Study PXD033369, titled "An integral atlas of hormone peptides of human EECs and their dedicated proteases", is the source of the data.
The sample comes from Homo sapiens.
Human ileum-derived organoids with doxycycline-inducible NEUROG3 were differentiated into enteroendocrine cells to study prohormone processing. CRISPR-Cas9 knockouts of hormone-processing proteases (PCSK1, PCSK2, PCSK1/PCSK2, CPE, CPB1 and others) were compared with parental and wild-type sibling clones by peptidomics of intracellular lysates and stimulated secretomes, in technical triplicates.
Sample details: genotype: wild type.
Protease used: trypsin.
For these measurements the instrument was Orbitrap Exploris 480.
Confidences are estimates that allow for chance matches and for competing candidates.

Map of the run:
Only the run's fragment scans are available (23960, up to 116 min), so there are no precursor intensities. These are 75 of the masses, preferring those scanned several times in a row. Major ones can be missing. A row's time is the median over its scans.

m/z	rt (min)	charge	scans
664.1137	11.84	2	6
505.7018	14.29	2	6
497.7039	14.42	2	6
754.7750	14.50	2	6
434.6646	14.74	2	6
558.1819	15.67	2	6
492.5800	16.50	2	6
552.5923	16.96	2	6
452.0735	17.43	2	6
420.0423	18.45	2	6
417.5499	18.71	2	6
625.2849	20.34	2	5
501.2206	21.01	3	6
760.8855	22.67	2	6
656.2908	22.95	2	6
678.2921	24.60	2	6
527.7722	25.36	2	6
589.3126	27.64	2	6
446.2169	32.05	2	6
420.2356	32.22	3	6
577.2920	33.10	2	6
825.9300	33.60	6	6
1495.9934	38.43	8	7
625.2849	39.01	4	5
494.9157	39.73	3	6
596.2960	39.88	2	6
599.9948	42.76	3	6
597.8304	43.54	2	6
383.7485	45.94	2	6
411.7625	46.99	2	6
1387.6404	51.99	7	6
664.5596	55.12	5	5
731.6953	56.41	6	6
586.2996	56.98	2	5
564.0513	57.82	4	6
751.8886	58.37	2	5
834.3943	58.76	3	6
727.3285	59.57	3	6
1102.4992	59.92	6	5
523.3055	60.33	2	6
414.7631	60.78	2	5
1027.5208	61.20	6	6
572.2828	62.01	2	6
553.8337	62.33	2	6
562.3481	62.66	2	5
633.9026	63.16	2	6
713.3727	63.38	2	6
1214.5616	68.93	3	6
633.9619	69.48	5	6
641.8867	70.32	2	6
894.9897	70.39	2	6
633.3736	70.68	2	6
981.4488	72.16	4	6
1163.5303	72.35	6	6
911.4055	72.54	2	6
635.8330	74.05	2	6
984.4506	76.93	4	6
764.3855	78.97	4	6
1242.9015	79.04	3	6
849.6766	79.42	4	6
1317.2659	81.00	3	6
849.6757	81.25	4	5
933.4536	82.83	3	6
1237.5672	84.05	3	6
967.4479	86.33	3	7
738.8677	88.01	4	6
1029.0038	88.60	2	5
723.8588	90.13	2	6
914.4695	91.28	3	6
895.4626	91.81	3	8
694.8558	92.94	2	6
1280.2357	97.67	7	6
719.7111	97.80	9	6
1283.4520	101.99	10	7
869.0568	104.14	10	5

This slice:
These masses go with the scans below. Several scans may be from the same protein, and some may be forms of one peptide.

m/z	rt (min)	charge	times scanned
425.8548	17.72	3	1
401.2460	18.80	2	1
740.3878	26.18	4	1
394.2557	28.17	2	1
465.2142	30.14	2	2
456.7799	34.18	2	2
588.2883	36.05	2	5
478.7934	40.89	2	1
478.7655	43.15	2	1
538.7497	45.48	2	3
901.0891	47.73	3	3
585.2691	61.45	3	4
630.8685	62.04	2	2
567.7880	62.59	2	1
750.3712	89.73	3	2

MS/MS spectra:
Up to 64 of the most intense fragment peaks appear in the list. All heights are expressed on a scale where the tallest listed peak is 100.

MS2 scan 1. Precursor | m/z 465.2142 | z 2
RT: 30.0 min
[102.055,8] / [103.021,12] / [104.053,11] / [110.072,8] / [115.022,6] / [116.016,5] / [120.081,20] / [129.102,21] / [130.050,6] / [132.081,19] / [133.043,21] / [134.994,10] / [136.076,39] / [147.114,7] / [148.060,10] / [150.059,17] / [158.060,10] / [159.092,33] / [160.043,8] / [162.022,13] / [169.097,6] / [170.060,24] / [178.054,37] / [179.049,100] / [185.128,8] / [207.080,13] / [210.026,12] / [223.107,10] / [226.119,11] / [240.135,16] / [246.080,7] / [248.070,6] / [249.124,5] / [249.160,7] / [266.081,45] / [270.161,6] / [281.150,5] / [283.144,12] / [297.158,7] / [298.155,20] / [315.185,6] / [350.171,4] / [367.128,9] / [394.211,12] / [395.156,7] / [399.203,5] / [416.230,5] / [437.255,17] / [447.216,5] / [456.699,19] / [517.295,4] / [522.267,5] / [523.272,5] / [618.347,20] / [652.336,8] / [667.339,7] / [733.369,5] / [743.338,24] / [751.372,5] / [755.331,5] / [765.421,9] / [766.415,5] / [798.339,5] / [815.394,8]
Plausible peptides: {"WKTFTSC[Carbamidomethyl]": "99%"}
Source protein: Somatostatin (SST, P61278)
Ions assigned: 179.05: y1; 266.08: y2; 159.09: imm W; 743.34: y6; 133.04: imm C(cam); 120.08: imm F; 298.16: b2-NH3; 456.70: precursor-NH3²⁺; 367.13: y3; 315.19: b2; 248.07: y2-H2O; 733.37: b6-H2O; 751.37: b6; 416.23: b3; 399.20: b3-NH3; 350.17: TFT internal

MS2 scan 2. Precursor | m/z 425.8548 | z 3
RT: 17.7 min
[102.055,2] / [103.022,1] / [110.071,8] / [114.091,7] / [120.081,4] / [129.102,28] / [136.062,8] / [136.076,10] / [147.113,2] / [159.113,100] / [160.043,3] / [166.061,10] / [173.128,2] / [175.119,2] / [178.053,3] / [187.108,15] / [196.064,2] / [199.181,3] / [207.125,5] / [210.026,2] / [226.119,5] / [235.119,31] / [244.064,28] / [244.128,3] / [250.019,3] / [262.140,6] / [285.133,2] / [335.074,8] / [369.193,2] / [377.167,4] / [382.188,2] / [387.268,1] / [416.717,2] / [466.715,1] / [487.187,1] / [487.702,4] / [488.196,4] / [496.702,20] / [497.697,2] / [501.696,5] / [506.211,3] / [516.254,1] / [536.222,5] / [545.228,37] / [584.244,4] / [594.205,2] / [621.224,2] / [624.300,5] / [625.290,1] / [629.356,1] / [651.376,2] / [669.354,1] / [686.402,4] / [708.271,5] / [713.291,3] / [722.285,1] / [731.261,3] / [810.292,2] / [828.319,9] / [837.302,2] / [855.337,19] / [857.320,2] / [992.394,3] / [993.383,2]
Plausible peptides: {"SVPHFSDEDKD": "99%"}
Source protein: Neuroendocrine protein 7B2 (SCG5, P05408)
Ions assigned: 159.11: a2; 545.23: y9²⁺; 235.12: PH internal; 496.70: y8²⁺; 855.34: y7; 187.11: b2; 110.07: imm H; 262.14: y2; 708.27: y6; 207.13: PH-CO internal; 536.22: y9-H2O²⁺; 120.08: imm F; 488.20: y4-H2O; 377.17: y3; 584.24: PHFSD internal; 713.29: PHFSDE internal; 506.21: y4; 992.39: y8; 244.13: y2-H2O; 382.19: PHF internal; 285.13: HF internal; 102.06: imm E

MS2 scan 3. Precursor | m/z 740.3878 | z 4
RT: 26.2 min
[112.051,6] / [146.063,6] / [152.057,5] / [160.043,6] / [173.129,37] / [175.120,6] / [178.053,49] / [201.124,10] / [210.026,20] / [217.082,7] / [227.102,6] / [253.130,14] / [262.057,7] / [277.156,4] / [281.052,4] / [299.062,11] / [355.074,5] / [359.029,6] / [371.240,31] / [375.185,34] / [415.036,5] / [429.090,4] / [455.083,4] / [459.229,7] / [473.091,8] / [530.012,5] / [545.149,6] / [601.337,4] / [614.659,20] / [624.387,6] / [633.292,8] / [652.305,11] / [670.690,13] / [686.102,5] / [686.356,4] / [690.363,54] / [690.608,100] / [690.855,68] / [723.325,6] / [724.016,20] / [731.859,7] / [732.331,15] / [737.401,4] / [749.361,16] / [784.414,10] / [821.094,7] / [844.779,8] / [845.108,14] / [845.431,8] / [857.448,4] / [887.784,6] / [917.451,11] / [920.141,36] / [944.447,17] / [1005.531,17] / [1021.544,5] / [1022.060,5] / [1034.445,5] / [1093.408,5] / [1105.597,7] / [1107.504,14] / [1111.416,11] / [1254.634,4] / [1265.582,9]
Plausible peptides: {"SLPEAGPGRTLVSSKPQAHGAPAPPSGSAPH": "90%"}
Source protein: Pro-adrenomedullin (ADM, P35318)
Ions assigned: 173.13: a2; 920.14: y29³⁺; 375.19: y8²⁺; 371.24: RTL internal; 749.36: y8; 845.11: y27³⁺ M+1; 253.13: y2; 917.45: y10; 652.31: y7; 201.12: b2; 844.78: y27³⁺; 1105.60: b23²⁺; 459.23: y10²⁺; 821.09: y26³⁺; 887.78: y28³⁺; 624.39: PGRTLV internal; 1021.54: b21²⁺; 737.40: b23³⁺

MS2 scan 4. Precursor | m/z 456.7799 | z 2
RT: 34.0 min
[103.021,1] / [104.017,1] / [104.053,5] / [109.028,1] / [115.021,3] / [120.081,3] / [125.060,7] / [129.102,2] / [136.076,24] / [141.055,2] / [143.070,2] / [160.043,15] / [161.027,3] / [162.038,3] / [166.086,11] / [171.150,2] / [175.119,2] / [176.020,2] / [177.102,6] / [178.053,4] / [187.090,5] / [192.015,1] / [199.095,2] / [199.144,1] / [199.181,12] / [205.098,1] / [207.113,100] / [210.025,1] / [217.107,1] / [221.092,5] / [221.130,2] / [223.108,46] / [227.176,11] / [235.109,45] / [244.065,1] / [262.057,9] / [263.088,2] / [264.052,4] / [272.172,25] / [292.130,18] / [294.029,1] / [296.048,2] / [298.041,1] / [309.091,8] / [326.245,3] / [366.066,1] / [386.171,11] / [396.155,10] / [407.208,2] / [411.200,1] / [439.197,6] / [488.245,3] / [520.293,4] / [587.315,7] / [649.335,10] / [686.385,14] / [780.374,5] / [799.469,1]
Plausible peptides: {"LLVVTDPR": "99%"}
Source protein: Small ribosomal subunit protein uS2 (RPSA, P08865) (or a close relative)
Ions assigned: 272.17: y2; 686.39: y6; 199.18: a2; 227.18: b2; 587.32: y5; 488.25: y4; 326.25: b3; 175.12: y1; 799.47: y7
Likely also present: MMEIMTR, 2+, precursor 456.21. Ions: 263.09: b2; 407.21: y3; 520.29: y4; 649.34: y5; 780.37: y6

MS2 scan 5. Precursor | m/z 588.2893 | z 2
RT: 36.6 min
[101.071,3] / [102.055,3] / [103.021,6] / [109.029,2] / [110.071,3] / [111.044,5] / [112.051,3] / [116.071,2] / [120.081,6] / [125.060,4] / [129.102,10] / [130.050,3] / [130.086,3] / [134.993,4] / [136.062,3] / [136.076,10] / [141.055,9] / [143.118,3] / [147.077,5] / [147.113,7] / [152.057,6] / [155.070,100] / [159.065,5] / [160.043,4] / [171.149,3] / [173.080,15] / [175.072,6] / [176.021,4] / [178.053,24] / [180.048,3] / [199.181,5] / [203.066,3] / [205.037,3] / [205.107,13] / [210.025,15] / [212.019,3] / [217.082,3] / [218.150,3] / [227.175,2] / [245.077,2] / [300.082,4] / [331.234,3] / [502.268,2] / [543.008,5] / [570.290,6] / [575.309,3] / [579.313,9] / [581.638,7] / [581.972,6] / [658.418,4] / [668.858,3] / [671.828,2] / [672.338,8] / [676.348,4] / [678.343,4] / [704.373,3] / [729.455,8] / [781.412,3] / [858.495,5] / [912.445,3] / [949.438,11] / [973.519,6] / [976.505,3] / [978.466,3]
Plausible peptides: {"DSDEADLVLAK": "90%"}
Source protein: Chromobox protein homolog 3 (CBX3, Q13185)
Ions assigned: 129.10: y1-H2O; 729.46: y7; 147.11: y1; 175.07: a2; 973.52: y9; 858.50: y8; 658.42: y6; 300.08: b3-H2O; 102.06: imm E; 203.07: b2; 130.09: y1-NH3; 331.23: y3; 218.15: y2

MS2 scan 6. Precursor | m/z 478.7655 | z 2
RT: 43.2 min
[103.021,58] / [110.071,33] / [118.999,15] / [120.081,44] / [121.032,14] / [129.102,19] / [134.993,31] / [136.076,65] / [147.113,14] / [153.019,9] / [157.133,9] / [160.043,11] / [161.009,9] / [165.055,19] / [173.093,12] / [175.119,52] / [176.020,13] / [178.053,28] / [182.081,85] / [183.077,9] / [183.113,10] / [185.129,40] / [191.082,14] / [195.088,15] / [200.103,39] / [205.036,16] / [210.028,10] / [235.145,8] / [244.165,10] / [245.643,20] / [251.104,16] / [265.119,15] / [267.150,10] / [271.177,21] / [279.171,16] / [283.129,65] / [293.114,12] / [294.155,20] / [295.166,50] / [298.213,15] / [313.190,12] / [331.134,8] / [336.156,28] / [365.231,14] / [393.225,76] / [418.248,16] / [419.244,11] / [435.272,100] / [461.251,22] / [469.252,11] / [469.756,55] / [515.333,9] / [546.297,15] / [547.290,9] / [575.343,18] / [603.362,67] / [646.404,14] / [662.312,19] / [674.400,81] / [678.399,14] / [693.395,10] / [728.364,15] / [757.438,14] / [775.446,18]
Plausible peptides: {"HGVVPLATY": "99%"}
Source protein: Large ribosomal subunit protein eL21 (RPL21, P46778)
Ions assigned: 182.08: y1; 674.40: b7; 393.23: b4; 603.36: b6; 136.08: imm Y; 283.13: y2; 469.76: precursor-H2O²⁺; 185.13: LA internal; 110.07: imm H; 336.16: y3-H2O; 245.64: b5²⁺; 294.16: b3; 775.45: b8; 546.30: y5-H2O; 195.09: b2; 265.12: y2-H2O; 757.44: b8-H2O; 646.40: a7; 365.23: a4; 173.09: AT internal; 157.13: LA-CO internal

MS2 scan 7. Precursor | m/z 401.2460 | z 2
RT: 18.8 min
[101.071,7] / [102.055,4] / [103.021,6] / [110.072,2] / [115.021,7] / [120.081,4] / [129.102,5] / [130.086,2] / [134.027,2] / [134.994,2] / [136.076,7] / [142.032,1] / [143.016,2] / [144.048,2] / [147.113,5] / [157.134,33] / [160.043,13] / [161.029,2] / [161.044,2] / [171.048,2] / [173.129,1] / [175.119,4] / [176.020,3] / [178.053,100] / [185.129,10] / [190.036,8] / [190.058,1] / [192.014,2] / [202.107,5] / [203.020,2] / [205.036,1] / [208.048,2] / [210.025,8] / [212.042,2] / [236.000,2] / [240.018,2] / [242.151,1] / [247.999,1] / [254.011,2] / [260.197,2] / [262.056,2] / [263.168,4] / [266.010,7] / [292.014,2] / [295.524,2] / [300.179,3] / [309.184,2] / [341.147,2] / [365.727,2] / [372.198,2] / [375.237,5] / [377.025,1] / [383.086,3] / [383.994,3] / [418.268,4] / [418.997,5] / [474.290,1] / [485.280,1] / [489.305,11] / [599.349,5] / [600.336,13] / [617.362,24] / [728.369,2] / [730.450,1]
Plausible peptides: {"ALQASALK": "99%"}
Source protein: Fructose-bisphosphate aldolase A (ALDOA, P04075)
Ions assigned: 157.13: a2; 617.36: y6; 600.34: y6-NH3; 489.31: y5; 185.13: b2; 101.07: imm Q; 129.10: y1-H2O; 599.35: y6-H2O; 147.11: y1; 418.27: y4; 300.18: y6-H2O²⁺; 130.09: y1-NH3; 365.73: y7²⁺; 260.20: y2; 309.18: y6²⁺; 730.45: y7

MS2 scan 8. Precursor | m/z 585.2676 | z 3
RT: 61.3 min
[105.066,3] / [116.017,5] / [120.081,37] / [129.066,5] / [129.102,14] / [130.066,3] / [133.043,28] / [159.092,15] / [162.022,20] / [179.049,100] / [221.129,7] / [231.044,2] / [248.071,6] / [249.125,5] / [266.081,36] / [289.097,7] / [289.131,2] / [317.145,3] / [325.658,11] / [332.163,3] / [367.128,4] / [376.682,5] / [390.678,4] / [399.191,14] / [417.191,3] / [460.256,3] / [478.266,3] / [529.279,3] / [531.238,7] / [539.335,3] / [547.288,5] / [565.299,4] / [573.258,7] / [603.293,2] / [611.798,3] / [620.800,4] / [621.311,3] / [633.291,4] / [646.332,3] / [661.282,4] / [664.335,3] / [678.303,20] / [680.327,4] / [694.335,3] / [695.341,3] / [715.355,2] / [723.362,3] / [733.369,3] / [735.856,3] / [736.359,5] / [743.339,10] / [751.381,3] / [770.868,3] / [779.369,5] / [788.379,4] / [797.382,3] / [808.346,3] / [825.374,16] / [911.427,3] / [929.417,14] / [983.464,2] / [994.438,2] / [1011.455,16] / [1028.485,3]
Compared with scan 1, the neutral mass is about 824.37 Da heavier. Recurring here: scan 1's y1, y2, y3 and y6.
Plausible peptides: {"AGC[Carbamidomethyl]KNFFWKTFTSC[Carbamidomethyl]": "99%"}
Source protein: Somatostatin (SST, P61278)
Ions assigned: 179.05: y1; 120.08: imm F; 266.08: y2; 133.04: imm C(cam); 678.30: b6; 1011.46: b8; 825.37: b7; 159.09: imm W; 929.42: y7; 743.34: y6; 221.13: TF-CO internal; 531.24: b5; 289.10: b3; 248.07: y2-H2O; 779.37: b13-H2O²⁺; 736.36: b12-H2O²⁺ M+1; 249.13: TF internal; 129.07: b2; 620.80: b10²⁺; 661.28: b6-NH3; 788.38: b13²⁺; 367.13: y3; 478.27: KTFT internal; 735.86: b12-H2O²⁺; 808.35: b7-NH3; 694.34: b11²⁺; 417.19: b4; 797.38: a7; 611.80: b10-H2O²⁺; 289.13: C[Carbamidomethyl]K internal

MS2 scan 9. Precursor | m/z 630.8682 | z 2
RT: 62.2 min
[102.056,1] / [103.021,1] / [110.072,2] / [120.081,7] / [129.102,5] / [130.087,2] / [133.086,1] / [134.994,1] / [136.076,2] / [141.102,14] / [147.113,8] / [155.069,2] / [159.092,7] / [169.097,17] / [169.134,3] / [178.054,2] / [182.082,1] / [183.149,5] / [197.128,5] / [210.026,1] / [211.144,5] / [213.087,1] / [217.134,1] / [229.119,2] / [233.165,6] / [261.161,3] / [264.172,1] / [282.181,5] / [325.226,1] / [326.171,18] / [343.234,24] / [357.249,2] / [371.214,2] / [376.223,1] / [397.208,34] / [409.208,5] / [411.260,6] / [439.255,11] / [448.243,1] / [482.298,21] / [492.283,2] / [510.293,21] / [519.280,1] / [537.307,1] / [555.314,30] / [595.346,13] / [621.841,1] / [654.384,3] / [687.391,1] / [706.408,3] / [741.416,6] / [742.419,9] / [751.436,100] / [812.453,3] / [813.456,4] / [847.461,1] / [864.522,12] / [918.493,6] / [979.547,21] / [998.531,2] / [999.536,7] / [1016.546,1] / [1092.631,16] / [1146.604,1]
Plausible peptides: {"APLDIPVPDPVK": "99%"}
Source protein: Proteasome activator complex subunit 1 (PSME1, Q06323)
Ions assigned: 751.44: y7; 397.21: b4; 555.31: y5; 343.23: y3; 482.30: a5; 510.29: b5; 979.55: y9; 326.17: PLD internal; 169.10: b2; 1092.63: y10; 141.10: a2; 595.35: y11²⁺; 864.52: y8; 439.26: PLDI internal; 147.11: y1; 918.49: b9; 409.21: PVPD internal; 183.15: PL-CO internal; 197.13: PV internal; 282.18: b3; 129.10: y1-H2O; 211.14: PL internal; 706.41: b7; 654.38: y6; 169.13: PV-CO internal; 130.09: y1-NH3; 229.12: LD internal; 492.28: b5-H2O; 264.17: b3-H2O; 376.22: y7²⁺; 213.09: PD internal; 537.31: y5-H2O; 325.23: y3-H2O

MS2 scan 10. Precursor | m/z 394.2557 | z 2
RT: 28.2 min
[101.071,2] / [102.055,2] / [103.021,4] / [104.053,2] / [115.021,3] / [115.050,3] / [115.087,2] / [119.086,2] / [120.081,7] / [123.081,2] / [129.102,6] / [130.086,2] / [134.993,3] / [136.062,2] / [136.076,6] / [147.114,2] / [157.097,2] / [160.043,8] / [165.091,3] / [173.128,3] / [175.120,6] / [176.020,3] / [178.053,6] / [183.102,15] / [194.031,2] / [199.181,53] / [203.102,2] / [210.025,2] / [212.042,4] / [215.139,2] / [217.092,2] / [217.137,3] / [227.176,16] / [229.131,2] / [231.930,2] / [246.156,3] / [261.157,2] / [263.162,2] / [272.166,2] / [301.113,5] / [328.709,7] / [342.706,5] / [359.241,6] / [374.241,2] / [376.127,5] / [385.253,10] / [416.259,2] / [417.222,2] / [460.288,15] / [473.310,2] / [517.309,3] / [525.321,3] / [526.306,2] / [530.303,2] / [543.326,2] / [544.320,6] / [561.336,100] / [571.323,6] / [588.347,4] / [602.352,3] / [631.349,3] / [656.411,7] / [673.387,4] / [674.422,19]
Plausible peptides: {"LLTTIAR": "99%"}
Source protein: Alpha-actinin-1 (ACTN1, P12814) (or a close relative)
Ions assigned: 561.34: y5; 199.18: a2; 674.42: y6; 227.18: b2; 460.29: y4; 385.25: precursor-H2O²⁺; 328.71: y6-H2O²⁺; 656.41: y6-H2O; 175.12: y1; 359.24: y3; 246.16: y2; 215.14: LT internal; 543.33: y5-H2O; 272.17: y5-H2O²⁺; 229.13: y2-NH3; 203.10: TT internal

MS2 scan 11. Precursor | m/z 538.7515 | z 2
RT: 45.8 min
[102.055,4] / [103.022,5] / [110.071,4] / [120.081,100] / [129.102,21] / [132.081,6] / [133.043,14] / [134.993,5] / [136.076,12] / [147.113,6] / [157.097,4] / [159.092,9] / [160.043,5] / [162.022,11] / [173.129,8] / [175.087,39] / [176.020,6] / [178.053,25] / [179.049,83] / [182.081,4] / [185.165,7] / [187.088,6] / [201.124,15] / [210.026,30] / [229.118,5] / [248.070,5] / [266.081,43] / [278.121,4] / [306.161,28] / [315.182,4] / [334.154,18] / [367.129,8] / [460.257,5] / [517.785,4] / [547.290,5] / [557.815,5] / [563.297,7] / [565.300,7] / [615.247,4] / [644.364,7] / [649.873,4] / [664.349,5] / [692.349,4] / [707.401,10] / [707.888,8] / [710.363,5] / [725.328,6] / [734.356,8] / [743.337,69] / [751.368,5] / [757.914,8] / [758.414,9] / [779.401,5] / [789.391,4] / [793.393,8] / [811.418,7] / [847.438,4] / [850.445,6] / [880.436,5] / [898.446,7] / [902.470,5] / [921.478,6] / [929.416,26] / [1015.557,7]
Against scan 1, the neutral mass is about 147.07 Da heavier. The peaks in common include scan 1's y1, y2, y3 and y6. Moved by the same mass: scan 1's b3 to 563.30 (b4 here), b6 to 898.45 (b7 here).
Plausible peptides: {"FWKTFTSC[Carbamidomethyl]": "99%"}
Source protein: Somatostatin (SST, P61278)
Ions assigned: 120.08: imm F; 179.05: y1; 743.34: y6; 266.08: y2; 306.16: a2; 929.42: y7; 334.15: b2; 133.04: imm C(cam); 159.09: imm W; 793.39: b6-H2O; 367.13: y3; 811.42: b6; 898.45: b7; 563.30: b4; 725.33: y6-H2O; 880.44: b7-H2O; 710.36: b5; 248.07: y2-H2O; 315.18: WK internal; 615.25: y5; 692.35: b5-H2O

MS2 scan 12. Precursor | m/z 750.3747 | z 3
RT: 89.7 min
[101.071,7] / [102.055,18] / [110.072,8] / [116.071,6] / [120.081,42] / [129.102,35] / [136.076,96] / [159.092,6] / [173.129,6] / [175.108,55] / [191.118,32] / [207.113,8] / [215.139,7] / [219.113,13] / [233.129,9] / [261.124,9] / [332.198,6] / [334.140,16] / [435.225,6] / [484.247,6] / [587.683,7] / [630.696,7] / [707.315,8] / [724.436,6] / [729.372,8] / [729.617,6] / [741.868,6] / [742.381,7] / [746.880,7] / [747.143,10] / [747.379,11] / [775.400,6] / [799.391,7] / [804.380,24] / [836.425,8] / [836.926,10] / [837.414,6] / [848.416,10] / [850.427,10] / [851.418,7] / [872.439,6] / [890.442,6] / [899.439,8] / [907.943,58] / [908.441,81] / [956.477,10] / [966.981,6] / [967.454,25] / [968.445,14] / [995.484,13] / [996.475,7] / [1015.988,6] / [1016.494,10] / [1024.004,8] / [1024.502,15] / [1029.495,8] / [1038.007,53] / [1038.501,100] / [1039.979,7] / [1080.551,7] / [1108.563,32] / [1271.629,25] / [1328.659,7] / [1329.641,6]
Plausible peptides: {"AFDMINRFIYGKGWDPYVG": "99%"}
Source protein: Probable serine carboxypeptidase CPVL (CPVL, Q9H3G5)
Ions assigned: 1038.50: b17²⁺ M+1; 136.08: imm Y; 908.44: b15²⁺ M+1; 907.94: b15²⁺; 175.11: y2; 1038.01: b17²⁺; 120.08: imm F; 191.12: a2; 1108.56: b9; 1271.63: b10; 334.14: b3; 219.11: b2; 995.48: b8; 848.42: b7; 1016.49: y17²⁺ M+1; 956.48: b16²⁺; 836.93: y14²⁺ M+1; 850.43: b14²⁺; 261.12: PY internal; 233.13: PY-CO internal; 899.44: b15-NH3²⁺; 836.43: y14²⁺; 1029.50: b17-NH3²⁺; 1328.66: b11; 1015.99: y17²⁺; 435.23: y4; 159.09: imm W

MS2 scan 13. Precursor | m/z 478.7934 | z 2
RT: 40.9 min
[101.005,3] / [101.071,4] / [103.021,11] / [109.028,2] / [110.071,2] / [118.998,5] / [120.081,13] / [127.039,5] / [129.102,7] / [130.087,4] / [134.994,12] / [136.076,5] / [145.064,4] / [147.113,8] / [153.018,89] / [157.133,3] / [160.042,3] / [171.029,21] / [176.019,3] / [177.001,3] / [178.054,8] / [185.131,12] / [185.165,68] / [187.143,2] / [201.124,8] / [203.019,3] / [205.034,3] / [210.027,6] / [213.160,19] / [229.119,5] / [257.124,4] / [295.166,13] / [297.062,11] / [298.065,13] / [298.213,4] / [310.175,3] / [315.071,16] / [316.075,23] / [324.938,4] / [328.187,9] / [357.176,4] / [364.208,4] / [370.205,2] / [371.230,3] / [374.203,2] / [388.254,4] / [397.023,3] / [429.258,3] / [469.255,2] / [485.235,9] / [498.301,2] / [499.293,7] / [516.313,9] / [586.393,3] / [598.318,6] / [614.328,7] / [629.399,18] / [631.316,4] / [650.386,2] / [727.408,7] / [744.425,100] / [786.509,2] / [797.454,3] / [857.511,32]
Plausible peptides: {"VLDLQQIK": "99%"}
Source protein: 26S proteasome non-ATPase regulatory subunit 13 (PSMD13, Q9UNM6)
Ions assigned: 744.43: y6; 185.17: a2; 857.51: y7; 213.16: b2; 629.40: y5; 485.24: DLQQ internal; 516.31: y4; 328.19: b3; 201.12: LD-CO internal; 147.11: y1; 129.10: y1-H2O; 499.29: y4-NH3; 229.12: LD internal; 357.18: DLQ internal; 101.07: imm Q; 388.25: y3; 257.12: QQ internal; 130.09: y1-NH3; 310.18: b3-H2O; 371.23: y3-NH3; 429.26: y7²⁺; 498.30: y4-H2O

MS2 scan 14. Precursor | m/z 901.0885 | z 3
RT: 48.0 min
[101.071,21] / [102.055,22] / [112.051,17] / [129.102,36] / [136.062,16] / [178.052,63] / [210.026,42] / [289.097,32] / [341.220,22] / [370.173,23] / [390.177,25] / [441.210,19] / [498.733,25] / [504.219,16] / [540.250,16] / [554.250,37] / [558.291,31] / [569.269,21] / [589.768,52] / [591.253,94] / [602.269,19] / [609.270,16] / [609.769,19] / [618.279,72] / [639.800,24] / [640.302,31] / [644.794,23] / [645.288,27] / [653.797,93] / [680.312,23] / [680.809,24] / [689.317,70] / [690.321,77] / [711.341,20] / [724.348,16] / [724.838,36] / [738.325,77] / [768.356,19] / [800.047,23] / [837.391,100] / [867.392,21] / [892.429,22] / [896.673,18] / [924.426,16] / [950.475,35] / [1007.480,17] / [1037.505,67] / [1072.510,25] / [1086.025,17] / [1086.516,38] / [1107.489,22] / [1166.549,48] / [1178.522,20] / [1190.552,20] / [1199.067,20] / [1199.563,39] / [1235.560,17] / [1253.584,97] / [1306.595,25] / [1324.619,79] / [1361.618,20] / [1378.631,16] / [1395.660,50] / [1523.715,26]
Plausible peptides: {"C[Carbamidomethyl]QGKYTPSGQAGAAASESLFVSNHAY": "99%"}
Source protein: Fructose-bisphosphate aldolase A (ALDOA, P04075)
Ions assigned: 837.39: y7; 1253.58: y11; 591.25: y5; 653.80: b13²⁺; 1324.62: y12; 738.33: b6; 690.32: y6; 618.28: b12²⁺; 689.32: b14²⁺; 1037.51: y9; 589.77: b11²⁺; 1395.66: y13; 1166.55: y10; 554.25: b10²⁺; 724.84: b15²⁺; 950.48: y8; 289.10: b2; 645.29: b13-NH3²⁺; 1523.72: y15; 390.18: y3; 1306.60: b13; 680.81: b14-NH3²⁺; 644.79: b13-H2O²⁺; 370.17: PSGQ internal; 680.31: b14-H2O²⁺; 1107.49: b10; 102.06: imm E; 101.07: imm Q; 1178.52: b11; 609.77: b12-NH3²⁺; 441.21: PSGQA internal; 768.36: b16²⁺; 1235.56: b12; 504.22: y4; 1378.63: y13-NH3; 609.27: b12-H2O²⁺; 924.43: b19-NH3²⁺

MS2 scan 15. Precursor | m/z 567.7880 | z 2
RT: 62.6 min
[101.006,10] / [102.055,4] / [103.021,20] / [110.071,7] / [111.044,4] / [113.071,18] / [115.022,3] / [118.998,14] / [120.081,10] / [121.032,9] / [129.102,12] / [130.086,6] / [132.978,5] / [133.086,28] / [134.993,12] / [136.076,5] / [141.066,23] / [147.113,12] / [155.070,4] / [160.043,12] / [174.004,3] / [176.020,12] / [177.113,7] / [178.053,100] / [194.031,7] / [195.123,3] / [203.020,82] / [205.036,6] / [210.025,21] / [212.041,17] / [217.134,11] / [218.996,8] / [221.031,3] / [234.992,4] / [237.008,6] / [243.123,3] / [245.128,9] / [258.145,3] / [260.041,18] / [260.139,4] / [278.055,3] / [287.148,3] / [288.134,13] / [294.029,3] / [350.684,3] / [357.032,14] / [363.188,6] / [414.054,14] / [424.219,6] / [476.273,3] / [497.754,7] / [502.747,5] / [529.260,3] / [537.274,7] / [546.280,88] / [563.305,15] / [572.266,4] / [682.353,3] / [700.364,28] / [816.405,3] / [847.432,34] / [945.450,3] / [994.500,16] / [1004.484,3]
Plausible peptides: {"LENGGTSLSEK": "70%"}
Source protein: CD59 glycoprotein (CD59, P13987), if the peptide is right
Ions assigned: 546.28: y5-NH3; 563.31: y5; 129.10: y1-H2O; 147.11: y1; 363.19: y3; 130.09: y1-NH3; 572.27: b6; 102.06: imm E; 476.27: y4; 258.15: y2-H2O

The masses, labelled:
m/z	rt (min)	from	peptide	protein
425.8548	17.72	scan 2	SVPHFSDEDKD	SCG5
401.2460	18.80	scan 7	ALQASALK	ALDOA
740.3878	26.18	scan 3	SLPEAGPGRTLVSSKPQAHGAPAPPSGSAPH	ADM
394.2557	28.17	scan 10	LLTTIAR	ACTN1 (or a close relative)
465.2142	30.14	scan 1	WKTFTSC[Carbamidomethyl]	SST
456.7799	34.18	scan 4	LLVVTDPR	RPSA (or a close relative)
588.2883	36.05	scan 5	DSDEADLVLAK	CBX3
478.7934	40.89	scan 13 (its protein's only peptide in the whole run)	VLDLQQIK	PSMD13 (rests on one peptide)
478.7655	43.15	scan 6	HGVVPLATY	RPL21
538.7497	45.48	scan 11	FWKTFTSC[Carbamidomethyl]	SST
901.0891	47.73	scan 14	C[Carbamidomethyl]QGKYTPSGQAGAAASESLFVSNHAY	ALDOA
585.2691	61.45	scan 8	AGC[Carbamidomethyl]KNFFWKTFTSC[Carbamidomethyl]	SST
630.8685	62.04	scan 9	APLDIPVPDPVK	PSME1
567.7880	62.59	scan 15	LENGGTSLSEK (uncertain)	CD59, if the peptide is right
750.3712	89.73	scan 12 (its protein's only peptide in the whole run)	AFDMINRFIYGKGWDPYVG	CPVL (rests on one peptide)

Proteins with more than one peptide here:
- Scans 1, 8 and 11: 3 peptides of Somatostatin (SST, P61278). These scans cover residues 103-116 of its 116 residues.
- Scans 7 and 14: 2 peptides of Fructose-bisphosphate aldolase A (ALDOA, P04075). These scans cover residues 305-312 and 339-364 of its 364 residues.